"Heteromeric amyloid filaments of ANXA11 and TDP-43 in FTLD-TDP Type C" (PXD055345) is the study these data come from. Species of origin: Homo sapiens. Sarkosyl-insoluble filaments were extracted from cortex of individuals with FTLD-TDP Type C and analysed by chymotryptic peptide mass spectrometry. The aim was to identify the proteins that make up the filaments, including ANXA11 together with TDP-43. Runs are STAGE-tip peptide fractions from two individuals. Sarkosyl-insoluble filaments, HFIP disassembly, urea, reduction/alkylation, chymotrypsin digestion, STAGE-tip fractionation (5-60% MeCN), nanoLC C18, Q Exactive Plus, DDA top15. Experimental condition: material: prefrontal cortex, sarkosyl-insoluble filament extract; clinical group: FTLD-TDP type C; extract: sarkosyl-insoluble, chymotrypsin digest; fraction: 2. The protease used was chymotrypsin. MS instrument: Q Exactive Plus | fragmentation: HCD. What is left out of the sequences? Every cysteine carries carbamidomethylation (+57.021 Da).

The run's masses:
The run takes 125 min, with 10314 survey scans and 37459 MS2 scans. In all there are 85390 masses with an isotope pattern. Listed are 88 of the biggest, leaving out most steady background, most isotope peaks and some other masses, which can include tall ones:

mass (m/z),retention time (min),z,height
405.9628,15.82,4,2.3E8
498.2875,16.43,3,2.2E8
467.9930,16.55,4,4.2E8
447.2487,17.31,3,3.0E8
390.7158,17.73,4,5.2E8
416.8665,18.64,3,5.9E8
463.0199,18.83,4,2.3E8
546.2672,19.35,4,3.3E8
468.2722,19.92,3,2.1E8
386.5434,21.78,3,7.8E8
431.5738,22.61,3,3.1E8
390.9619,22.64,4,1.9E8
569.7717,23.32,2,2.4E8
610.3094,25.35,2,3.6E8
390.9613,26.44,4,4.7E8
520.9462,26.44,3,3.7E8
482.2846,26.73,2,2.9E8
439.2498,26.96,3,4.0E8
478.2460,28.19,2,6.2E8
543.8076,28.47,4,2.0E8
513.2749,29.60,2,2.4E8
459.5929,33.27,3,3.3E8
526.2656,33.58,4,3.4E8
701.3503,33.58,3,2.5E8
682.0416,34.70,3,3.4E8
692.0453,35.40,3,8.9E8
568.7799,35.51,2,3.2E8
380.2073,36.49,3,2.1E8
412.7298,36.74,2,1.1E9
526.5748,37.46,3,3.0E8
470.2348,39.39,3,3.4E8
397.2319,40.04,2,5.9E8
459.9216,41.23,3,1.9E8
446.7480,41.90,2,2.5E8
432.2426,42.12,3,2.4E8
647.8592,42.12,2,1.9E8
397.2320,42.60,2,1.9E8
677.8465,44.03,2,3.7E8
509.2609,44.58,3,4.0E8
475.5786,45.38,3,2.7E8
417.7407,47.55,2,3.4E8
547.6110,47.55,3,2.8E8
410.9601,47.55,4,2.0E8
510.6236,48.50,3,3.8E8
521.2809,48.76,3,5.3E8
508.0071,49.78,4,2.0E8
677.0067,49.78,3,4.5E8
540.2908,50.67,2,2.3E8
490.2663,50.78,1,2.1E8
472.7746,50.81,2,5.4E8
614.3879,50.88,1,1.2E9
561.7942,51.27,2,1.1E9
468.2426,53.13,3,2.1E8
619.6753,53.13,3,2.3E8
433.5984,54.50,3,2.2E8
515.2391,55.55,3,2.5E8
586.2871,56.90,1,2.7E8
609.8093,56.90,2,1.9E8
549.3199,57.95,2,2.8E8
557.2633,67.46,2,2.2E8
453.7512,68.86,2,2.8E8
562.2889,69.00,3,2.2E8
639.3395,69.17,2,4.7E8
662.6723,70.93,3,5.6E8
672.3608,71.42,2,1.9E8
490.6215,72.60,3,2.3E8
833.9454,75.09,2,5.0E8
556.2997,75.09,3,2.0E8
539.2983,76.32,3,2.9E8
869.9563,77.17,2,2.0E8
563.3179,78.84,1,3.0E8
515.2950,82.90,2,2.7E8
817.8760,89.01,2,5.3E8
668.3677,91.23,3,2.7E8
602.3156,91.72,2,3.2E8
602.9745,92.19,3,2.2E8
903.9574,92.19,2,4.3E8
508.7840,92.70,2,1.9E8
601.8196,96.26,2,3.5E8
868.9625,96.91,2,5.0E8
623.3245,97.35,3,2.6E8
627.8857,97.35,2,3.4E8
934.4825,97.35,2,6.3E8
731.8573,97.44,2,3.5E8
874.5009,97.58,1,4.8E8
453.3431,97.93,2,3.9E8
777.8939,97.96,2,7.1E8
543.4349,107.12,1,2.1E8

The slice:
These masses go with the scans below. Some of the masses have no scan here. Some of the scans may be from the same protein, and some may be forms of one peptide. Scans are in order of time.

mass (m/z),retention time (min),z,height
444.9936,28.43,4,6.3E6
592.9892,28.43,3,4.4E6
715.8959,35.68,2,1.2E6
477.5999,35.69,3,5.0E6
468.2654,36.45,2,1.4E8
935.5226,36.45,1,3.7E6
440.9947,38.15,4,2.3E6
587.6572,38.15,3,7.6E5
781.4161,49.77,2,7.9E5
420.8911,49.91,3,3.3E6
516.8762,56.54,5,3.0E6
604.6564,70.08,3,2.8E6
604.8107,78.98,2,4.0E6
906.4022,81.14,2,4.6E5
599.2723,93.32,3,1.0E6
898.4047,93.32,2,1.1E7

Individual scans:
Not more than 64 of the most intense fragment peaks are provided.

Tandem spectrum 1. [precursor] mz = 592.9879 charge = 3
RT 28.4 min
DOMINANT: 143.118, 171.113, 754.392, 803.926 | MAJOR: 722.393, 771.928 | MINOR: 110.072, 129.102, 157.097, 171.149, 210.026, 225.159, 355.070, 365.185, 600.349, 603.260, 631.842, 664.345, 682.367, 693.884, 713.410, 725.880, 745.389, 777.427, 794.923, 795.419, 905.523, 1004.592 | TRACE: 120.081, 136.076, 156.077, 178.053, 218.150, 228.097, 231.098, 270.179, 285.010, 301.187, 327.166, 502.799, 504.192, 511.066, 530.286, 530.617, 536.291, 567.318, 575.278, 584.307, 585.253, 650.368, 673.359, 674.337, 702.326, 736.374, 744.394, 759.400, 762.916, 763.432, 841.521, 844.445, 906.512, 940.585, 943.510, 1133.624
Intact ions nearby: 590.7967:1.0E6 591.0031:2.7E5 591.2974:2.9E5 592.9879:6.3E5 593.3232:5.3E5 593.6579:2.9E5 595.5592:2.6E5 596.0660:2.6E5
Sequence: AVVGSTEEVKIGNKM[+15.9949]AK
Match probability: 99%
Source protein: Septin-11 (SEPTIN11, Q9NVA2)
Explained peaks: y_2+ at 218.15, y_3+ at 365.19, y_6+ at 664.35, y_7+ at 777.43, y_8+ at 905.52, y_9+ at 1004.59, y_9++ at 502.80, y_10+ at 1133.62, y_10++ at 567.32, y_11++ at 631.84, y_12++ at 682.37, y_13++ at 725.88, y_14++ at 754.39, y_15++ at 803.93, y_15+++ at 536.29, b_2+ at 171.11, b_3+ at 270.18, y_1-H2O+ at 129.10, y_3-CH4SO+ at 301.19, y_6-CH4SO+ at 600.35, y_8-CH4SO+ at 841.52, y_12-CH4SO++ at 650.37, y_12-H2O++ at 673.36, y_13-CH4SO++ at 693.88, y_14-CH4SO++ at 722.39, y_14-H2O++ at 745.39, y_15-CH4SO++ at 771.93, y_15-H2O++ at 794.92, y_15-NH3++ at 795.42, a_2+ at 143.12, internal VG at 157.10, internal TE at 231.10

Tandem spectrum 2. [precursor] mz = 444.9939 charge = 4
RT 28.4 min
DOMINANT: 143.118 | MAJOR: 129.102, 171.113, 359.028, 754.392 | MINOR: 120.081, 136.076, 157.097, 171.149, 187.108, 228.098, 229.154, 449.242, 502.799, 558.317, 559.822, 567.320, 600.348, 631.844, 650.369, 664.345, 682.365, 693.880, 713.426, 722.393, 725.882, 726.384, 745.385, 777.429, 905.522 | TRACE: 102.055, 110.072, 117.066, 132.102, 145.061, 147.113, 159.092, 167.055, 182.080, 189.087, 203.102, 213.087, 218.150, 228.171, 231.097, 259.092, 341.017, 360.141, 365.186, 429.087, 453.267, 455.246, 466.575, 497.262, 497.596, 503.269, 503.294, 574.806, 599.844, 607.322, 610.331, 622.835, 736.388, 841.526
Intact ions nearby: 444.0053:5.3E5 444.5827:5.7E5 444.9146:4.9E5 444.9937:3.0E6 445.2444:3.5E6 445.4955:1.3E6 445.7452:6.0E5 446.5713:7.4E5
Same neutral mass as scan 1, in a different charge state and at about the same time. Recurring here: scan 1's y_7+, y_8+, y_9++, y_10++, y_11++, y_12++, y_13++ and y_14++.
Sequence: AVVGSTEEVKIGNKM[+15.9949]AK
Match probability: 99%
Source protein: Septin-11 (SEPTIN11, Q9NVA2)
Explained peaks: y_1+ at 147.11, y_2+ at 218.15, y_3+ at 365.19, y_5+ at 607.32, y_6+ at 664.35, y_7+ at 777.43, y_8+ at 905.52, y_8++ at 453.27, y_9++ at 502.80, y_10++ at 567.32, y_11++ at 631.84, y_12++ at 682.37, y_12+++ at 455.25, y_13++ at 725.88, y_14++ at 754.39, y_14+++ at 503.27, b_2+ at 171.11, y_1-H2O+ at 129.10, y_6-CH4SO+ at 600.35, y_7-CH4SO+ at 713.43, y_8-CH4SO+ at 841.53, y_10-H2O++ at 558.32, y_11-CH4SO++ at 599.84, y_11-H2O++ at 622.84, y_12-CH4SO++ at 650.37, y_13-CH4SO++ at 693.88, y_14-CH4SO++ at 722.39, y_14-H2O++ at 745.39, a_2+ at 143.12, internal GS-CO at 117.07, internal GS at 145.06, internal VG at 157.10, internal ST at 189.09, internal TE-CO at 203.10, internal TE-H2O at 213.09, internal VK at 228.17, internal TE at 231.10, internal EE at 259.09, internal TEE at 360.14, imm E at 102.06, y_13++ M+1 at 726.38

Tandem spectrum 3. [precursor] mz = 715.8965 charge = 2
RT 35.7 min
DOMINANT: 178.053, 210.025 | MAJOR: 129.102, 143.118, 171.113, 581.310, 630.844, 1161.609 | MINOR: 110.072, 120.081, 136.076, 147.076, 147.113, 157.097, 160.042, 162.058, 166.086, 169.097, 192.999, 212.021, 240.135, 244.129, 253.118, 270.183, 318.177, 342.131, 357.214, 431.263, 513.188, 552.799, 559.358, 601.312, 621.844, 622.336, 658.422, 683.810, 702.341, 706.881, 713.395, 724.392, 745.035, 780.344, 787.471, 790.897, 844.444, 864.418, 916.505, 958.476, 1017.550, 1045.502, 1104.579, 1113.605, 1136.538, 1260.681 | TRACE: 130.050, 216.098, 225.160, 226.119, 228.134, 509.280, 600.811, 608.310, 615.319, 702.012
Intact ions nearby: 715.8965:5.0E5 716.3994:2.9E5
Relative to scan 1, the neutral mass is about 346.16 Da lighter. The peaks in common include that scan's b_2+ and b_3+. Moved by the same mass: that scan's y_6+ to 318.18 (y_3+ here), y_7+ to 431.26 (y_4+ here), y_8+ to 559.36 (y_5+ here), y_9+ to 658.42 (y_6+ here), y_10+ to 787.47 (y_7+ here).
Sequence: AVVGSTEEVKIGNK
Match probability: 99%
Source protein: Septin-11 (SEPTIN11, Q9NVA2)
Explained peaks: y_1+ at 147.11, y_3+ at 318.18, y_4+ at 431.26, y_5+ at 559.36, y_6+ at 658.42, y_7+ at 787.47, y_8+ at 916.51, y_9+ at 1017.55, y_9++ at 509.28, y_10+ at 1104.58, y_10++ at 552.80, y_11+ at 1161.61, y_11++ at 581.31, y_12+ at 1260.68, y_12++ at 630.84, b_2+ at 171.11, b_3+ at 270.18, b_11+ at 1113.61, y_1-H2O+ at 129.10, y_2-NH3+ at 244.13, y_12-H2O++ at 621.84, y_12-NH3++ at 622.34, a_2+ at 143.12, precursor-H2O++ at 706.88, internal VG at 157.10, internal EVK at 357.21

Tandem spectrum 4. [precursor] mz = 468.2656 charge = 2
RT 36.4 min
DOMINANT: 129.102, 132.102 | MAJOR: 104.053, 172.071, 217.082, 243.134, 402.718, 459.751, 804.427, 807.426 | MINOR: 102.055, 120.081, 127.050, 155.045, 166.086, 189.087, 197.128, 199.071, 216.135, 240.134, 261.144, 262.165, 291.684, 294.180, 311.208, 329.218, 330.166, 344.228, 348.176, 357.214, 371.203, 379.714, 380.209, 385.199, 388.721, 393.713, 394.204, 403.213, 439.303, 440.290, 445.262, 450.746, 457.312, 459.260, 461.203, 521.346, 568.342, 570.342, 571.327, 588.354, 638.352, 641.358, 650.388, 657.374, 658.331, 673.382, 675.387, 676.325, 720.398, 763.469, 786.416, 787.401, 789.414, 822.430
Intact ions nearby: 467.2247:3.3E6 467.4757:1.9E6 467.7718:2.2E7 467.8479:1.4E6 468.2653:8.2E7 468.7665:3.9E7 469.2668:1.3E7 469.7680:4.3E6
Sequence: KSKIMSEL
Match probability: 99%
Source protein: Septin-11 (SEPTIN11, Q9NVA2)
Explained peaks: y_1+ at 132.10, y_2+ at 261.14, y_3+ at 348.18, y_6+ at 720.40, y_7+ at 807.43, b_2+ at 216.14, b_3+ at 344.23, b_4+ at 457.31, b_5+ at 588.35, b_6+ at 675.39, b_7+ at 804.43, b_7++ at 402.72, y_2-H2O+ at 243.13, y_3-H2O+ at 330.17, y_4-H2O+ at 461.20, y_7-H2O+ at 789.41, b_4-H2O+ at 439.30, b_4-NH3+ at 440.29, b_5-H2O+ at 570.34, b_5-NH3+ at 571.33, b_6-H2O+ at 657.37, b_7-H2O+ at 786.42, b_7-NH3+ at 787.40, b_7-H2O++ at 393.71, b_7-NH3++ at 394.20, precursor-H2O++ at 459.26, precursor-NH3++ at 459.75, internal SE-CO at 189.09, internal SE-H2O at 199.07, internal SE at 217.08, internal SKI-H2O at 311.21, internal SKI at 329.22, imm E at 102.06, imm M at 104.05
Probably co-isolated: GNIEKVKF, 2+, precursor 467.77. Ions: y_1+ at 166.09, b_2+ at 172.07, y_2+ at 294.18, y_4+ at 521.35, b_6+ at 641.36, y_5+ at 650.39, y_6+ at 763.47

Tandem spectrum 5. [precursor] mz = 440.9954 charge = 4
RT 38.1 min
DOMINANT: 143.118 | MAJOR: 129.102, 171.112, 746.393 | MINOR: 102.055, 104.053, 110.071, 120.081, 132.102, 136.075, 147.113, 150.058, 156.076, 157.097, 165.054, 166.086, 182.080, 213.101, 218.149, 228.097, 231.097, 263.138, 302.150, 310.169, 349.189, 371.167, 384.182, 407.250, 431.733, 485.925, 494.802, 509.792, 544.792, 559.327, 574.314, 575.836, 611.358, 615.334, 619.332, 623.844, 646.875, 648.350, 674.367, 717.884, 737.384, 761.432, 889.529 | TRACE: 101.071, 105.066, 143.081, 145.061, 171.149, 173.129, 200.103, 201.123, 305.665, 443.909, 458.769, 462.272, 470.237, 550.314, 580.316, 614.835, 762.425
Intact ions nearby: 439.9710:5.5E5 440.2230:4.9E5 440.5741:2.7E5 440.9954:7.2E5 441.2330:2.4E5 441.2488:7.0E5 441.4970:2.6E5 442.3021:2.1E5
Against scan 1, the neutral mass is about 15.99 Da lighter. The peaks in common include scan 1's b_2+ and y_2+. Moved by the same mass, divided by the ion's charge: that scan's y_3+ to 349.19, y_6+ to 648.35, y_7+ to 761.43, y_8+ to 889.53, y_9++ to 494.80.
Sequence: AVVGSTEEVKIGNKMAK
Match probability: 99%
Source protein: Septin-11 (SEPTIN11, Q9NVA2)
Explained peaks: y_1+ at 147.11, y_2+ at 218.15, y_3+ at 349.19, y_6+ at 648.35, y_7+ at 761.43, y_8+ at 889.53, y_9++ at 494.80, y_10++ at 559.33, y_11++ at 623.84, y_12++ at 674.37, y_13++ at 717.88, y_14++ at 746.39, b_2+ at 171.11, y_1-H2O+ at 129.10, y_2-NH3+ at 201.12, y_10-H2O++ at 550.31, y_11-H2O++ at 614.84, y_11-NH3++ at 615.33, y_14-H2O++ at 737.38, a_2+ at 143.12, internal GS at 145.06, internal VG at 157.10, internal TE at 231.10, imm E at 102.06, imm M at 104.05

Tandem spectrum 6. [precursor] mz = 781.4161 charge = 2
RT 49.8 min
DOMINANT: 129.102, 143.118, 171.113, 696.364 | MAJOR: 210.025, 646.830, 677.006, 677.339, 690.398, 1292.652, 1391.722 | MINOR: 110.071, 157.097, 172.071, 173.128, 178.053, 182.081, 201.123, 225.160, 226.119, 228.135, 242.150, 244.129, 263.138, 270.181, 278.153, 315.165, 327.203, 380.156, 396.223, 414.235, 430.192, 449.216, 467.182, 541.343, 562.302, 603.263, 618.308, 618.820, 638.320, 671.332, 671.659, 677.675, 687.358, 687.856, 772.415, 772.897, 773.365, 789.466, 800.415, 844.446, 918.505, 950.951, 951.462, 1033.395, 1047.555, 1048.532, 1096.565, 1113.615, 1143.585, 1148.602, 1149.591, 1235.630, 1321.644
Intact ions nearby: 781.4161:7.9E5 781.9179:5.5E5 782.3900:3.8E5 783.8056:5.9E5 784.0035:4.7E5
Compared with scan 3, this peptide measures about 131.04 Da heavier. The peaks in common include that scan's b_2+, b_3+ and b_11+. Moved by the same mass: scan 3's y_1+ to 278.15 (y_2+ here), y_3+ to 449.22 (y_4+ here), y_4+ to 562.30 (y_5+ here), y_5+ to 690.40 (y_6+ here), y_6+ to 789.47 (y_7+ here).
Sequence: AVVGSTEEVKIGNKM
Match probability: 99%
Source protein: Septin-11 (SEPTIN11, Q9NVA2)
Explained peaks: y_2+ at 278.15, y_4+ at 449.22, y_5+ at 562.30, y_6+ at 690.40, y_7+ at 789.47, y_8+ at 918.51, y_9+ at 1047.56, y_10+ at 1148.60, y_11+ at 1235.63, y_12+ at 1292.65, y_12++ at 646.83, y_13+ at 1391.72, y_13++ at 696.36, b_2+ at 171.11, b_3+ at 270.18, b_4+ at 327.20, b_5+ at 414.24, b_8+ at 773.37, b_11+ at 1113.62, y_12-NH3++ at 638.32, y_13-H2O++ at 687.36, y_13-NH3++ at 687.86, b_5-H2O+ at 396.22, a_2+ at 143.12, precursor-H2O++ at 772.42, precursor-NH3++ at 772.90, internal VG-CO at 129.10, internal VG at 157.10, internal GN at 172.07, internal VGS-H2O at 226.12, internal VGS at 244.13

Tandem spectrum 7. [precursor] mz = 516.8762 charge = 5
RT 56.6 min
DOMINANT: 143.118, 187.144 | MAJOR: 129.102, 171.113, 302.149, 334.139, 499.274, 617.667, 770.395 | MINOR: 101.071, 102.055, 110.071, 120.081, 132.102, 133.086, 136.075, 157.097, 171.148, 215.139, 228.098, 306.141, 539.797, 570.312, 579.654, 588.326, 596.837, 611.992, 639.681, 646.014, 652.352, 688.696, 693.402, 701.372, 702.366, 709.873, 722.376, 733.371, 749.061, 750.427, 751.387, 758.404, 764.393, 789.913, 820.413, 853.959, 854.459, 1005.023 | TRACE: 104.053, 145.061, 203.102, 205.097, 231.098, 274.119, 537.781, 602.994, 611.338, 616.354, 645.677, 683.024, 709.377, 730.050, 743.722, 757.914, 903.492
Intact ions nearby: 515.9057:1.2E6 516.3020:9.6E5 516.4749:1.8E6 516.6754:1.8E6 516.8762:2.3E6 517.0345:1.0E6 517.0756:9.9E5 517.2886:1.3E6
Sequence: AVVGSTEEVKIGNKM[+15.9949]AKARQYPW with an M+2 precursor
Match probability: 99%
Source protein: Septin-11 (SEPTIN11, Q9NVA2)
Explained peaks: y_1+ at 205.10, y_2+ at 302.15, y_6+ at 820.41, y_12++ at 733.37, y_13++ at 789.91, y_14++ at 853.96, y_15++ at 903.49, y_16+++ at 645.68, y_17+++ at 688.70, y_18+++ at 722.38, y_19+++ at 751.39, y_20+++ at 770.40, b_2+ at 171.11, y_12-CH4SO++ at 701.37, y_13-CH4SO++ at 757.91, a_2+ at 143.12, imm Q at 101.07, imm E at 102.06, imm M at 104.05, imm Y at 136.08, y_16+++ M+1 at 646.01, y_14++ M+1 at 854.46

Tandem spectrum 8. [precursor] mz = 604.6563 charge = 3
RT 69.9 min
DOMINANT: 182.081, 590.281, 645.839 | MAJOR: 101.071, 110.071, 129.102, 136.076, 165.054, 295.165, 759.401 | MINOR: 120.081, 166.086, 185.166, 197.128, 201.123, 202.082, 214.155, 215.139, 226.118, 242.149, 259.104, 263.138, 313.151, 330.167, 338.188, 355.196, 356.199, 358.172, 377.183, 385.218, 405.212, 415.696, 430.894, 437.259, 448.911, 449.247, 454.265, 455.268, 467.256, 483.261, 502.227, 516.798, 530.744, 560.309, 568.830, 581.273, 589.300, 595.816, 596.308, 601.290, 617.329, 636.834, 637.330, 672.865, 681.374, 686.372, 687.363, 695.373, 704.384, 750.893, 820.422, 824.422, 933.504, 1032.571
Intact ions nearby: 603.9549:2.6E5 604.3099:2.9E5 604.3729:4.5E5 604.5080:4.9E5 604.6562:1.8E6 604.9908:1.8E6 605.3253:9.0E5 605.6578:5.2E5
Sequence: KSKIM[+15.9949]SELVSNGVQIY
Match probability: 99%
Source protein: Septin-11 (SEPTIN11, Q9NVA2)
Explained peaks: y_1+ at 182.08, y_2+ at 295.17, b_7+ at 820.42, b_8+ at 933.50, b_8++ at 467.26, b_9+ at 1032.57, b_10++ at 560.31, b_11++ at 617.33, b_12++ at 645.84, b_13++ at 695.37, b_14++ at 759.40, y_3-H2O+ at 405.21, b_12-H2O++ at 636.83, b_12-NH3++ at 637.33, b_13-H2O++ at 686.37, b_14-NH3++ at 750.89, internal SNG at 259.10, internal SEL at 330.17, internal VSNG at 358.17, imm Q at 101.07, imm Y at 136.08

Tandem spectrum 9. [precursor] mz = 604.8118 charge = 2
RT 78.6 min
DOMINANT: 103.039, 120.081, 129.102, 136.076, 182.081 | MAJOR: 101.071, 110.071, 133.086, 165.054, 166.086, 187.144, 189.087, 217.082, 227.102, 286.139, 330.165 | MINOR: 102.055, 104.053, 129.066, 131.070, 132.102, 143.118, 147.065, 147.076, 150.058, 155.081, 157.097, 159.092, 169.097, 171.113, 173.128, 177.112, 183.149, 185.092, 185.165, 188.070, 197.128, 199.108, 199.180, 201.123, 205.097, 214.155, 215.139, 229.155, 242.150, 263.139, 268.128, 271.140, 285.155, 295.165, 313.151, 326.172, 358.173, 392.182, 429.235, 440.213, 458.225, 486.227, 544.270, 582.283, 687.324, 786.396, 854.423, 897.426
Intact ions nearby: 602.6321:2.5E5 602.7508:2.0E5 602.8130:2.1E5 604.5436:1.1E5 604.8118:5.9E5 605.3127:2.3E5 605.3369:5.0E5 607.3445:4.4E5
Relative to scan 8, this peptide measures about 603.34 Da lighter. Recurring here: that scan's y_1+ and y_2+. Moved by the same mass: that scan's b_7+ to 217.08 (b_2+ here), b_8+ to 330.17 (b_3+ here), b_9+ to 429.24 (b_4+ here).
Sequence: SELVSNGVQIY
Match probability: 99%
Source protein: Septin-11 (SEPTIN11, Q9NVA2) (or a close relative)
Explained peaks: y_1+ at 182.08, y_2+ at 295.17, b_2+ at 217.08, b_3+ at 330.17, b_4+ at 429.24, b_7+ at 687.32, b_8+ at 786.40, b_9-NH3+ at 897.43, a_2+ at 189.09, internal NGV at 271.14, internal GVQ at 285.16, internal VSNG at 358.17, imm Q at 101.07, imm E at 102.06, imm Y at 136.08

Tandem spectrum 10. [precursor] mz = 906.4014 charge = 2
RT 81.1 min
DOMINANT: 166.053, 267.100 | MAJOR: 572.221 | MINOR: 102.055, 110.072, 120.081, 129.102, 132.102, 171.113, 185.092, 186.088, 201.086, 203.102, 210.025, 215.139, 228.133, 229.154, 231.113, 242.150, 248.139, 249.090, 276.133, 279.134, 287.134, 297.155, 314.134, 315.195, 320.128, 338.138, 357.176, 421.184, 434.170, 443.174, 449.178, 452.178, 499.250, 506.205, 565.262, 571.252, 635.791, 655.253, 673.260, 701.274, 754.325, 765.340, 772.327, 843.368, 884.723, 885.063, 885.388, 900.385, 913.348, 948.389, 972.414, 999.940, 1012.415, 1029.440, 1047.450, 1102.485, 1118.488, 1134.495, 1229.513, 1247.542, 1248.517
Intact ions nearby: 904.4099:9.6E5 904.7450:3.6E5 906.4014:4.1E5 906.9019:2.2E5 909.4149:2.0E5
Sequence: QFPTDEETVAEINATM[+15.9949]
Match probability: 99%
Source protein: Septin-11 (SEPTIN11, Q9NVA2)
Explained peaks: y_1+ at 166.05, y_2+ at 267.10, y_3+ at 338.14, y_4+ at 452.18, y_5+ at 565.26, y_7+ at 765.34, b_2+ at 276.13, b_8+ at 948.39, b_9+ at 1047.45, b_10+ at 1118.49, b_11+ at 1247.54, y_2-CH4SO+ at 203.10, y_2-H2O+ at 249.09, y_3-H2O+ at 320.13, y_4-H2O+ at 434.17, b_5-H2O+ at 571.25, b_6-NH3+ at 701.27, b_9-H2O+ at 1029.44, b_11-H2O+ at 1229.51, a_2+ at 248.14, internal VA at 171.11, internal NA at 186.09, internal AE at 201.09, internal IN at 228.13, internal NAT at 287.13, internal PTD at 314.13, internal EIN at 357.18, internal PTDE at 443.17, internal PTDEE at 572.22, internal PTDEET at 673.26, imm E at 102.06, imm F at 120.08

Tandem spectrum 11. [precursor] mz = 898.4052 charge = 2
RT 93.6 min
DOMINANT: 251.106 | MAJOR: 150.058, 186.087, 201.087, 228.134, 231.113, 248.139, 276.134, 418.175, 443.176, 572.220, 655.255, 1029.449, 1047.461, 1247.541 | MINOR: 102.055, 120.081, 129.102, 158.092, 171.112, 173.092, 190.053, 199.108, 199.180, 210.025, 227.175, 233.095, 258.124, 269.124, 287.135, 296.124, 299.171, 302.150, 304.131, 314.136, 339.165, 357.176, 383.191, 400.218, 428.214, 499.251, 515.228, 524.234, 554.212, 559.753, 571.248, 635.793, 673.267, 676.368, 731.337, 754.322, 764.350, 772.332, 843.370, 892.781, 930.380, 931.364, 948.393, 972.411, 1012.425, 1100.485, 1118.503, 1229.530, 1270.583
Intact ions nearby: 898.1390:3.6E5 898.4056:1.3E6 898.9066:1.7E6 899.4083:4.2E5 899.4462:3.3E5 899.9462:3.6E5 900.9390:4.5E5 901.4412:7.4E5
Against scan 10, the neutral mass is about 15.99 Da lighter. Shared peaks include that scan's b_2+, b_8+, b_9+, b_10+ and b_11+. Shifted by that mass: scan 10's y_1+ to 150.06, y_2+ to 251.11.
Sequence: QFPTDEETVAEINATM
Match probability: 90%
Source protein: Septin-11 (SEPTIN11, Q9NVA2)
Explained peaks: y_1+ at 150.06, y_2+ at 251.11, b_2+ at 276.13, b_8+ at 948.39, b_9+ at 1047.46, b_10+ at 1118.50, b_11+ at 1247.54, y_2-H2O+ at 233.10, y_3-H2O+ at 304.13, y_4-H2O+ at 418.18, y_7-H2O+ at 731.34, b_2-H2O+ at 258.12, b_5-H2O+ at 571.25, b_8-H2O+ at 930.38, b_8-NH3+ at 931.36, b_9-H2O+ at 1029.45, b_10-H2O+ at 1100.49, b_11-H2O+ at 1229.53, a_2+ at 248.14, internal NAT-H2O at 269.12, internal NAT at 287.14, internal PTD-H2O at 296.12, internal INA at 299.17, internal PTD at 314.14, internal EIN-H2O at 339.17, internal EIN at 357.18, internal INAT at 400.22, internal AEIN at 428.21, internal PTDE at 443.18, internal PTDEE at 572.22, internal PTDEET at 673.27, imm E at 102.06, imm F at 120.08

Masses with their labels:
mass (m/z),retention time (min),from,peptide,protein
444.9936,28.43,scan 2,AVVGSTEEVKIGNKM[+15.9949]AK,SEPTIN11
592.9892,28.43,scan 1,AVVGSTEEVKIGNKM[+15.9949]AK,SEPTIN11
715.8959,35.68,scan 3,AVVGSTEEVKIGNK,SEPTIN11
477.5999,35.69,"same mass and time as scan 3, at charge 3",AVVGSTEEVKIGNK,SEPTIN11
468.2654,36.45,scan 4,KSKIMSEL,SEPTIN11
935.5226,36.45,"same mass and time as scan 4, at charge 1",KSKIMSEL,SEPTIN11
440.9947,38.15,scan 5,AVVGSTEEVKIGNKMAK,SEPTIN11
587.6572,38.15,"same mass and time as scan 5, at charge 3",AVVGSTEEVKIGNKMAK,SEPTIN11
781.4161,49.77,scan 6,AVVGSTEEVKIGNKM,SEPTIN11
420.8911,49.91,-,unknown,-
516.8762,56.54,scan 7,AVVGSTEEVKIGNKM[+15.9949]AKARQYPW with an M+2 precursor,SEPTIN11
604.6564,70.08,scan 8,KSKIM[+15.9949]SELVSNGVQIY,SEPTIN11
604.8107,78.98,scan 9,SELVSNGVQIY,SEPTIN11 (or a close relative)
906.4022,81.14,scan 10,QFPTDEETVAEINATM[+15.9949],SEPTIN11
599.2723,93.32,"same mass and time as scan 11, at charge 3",QFPTDEETVAEINATM,SEPTIN11
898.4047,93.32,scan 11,QFPTDEETVAEINATM,SEPTIN11

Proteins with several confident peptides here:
- Scans 1, 2, 3, 4, 5, 6, 7, 8, 9, 10 and 11: 8 peptides of Septin-11 (SEPTIN11, Q9NVA2). These scans cover residues 197-228 and 235-257 of its 429 residues. 1 of the peptides could also come from a close relative.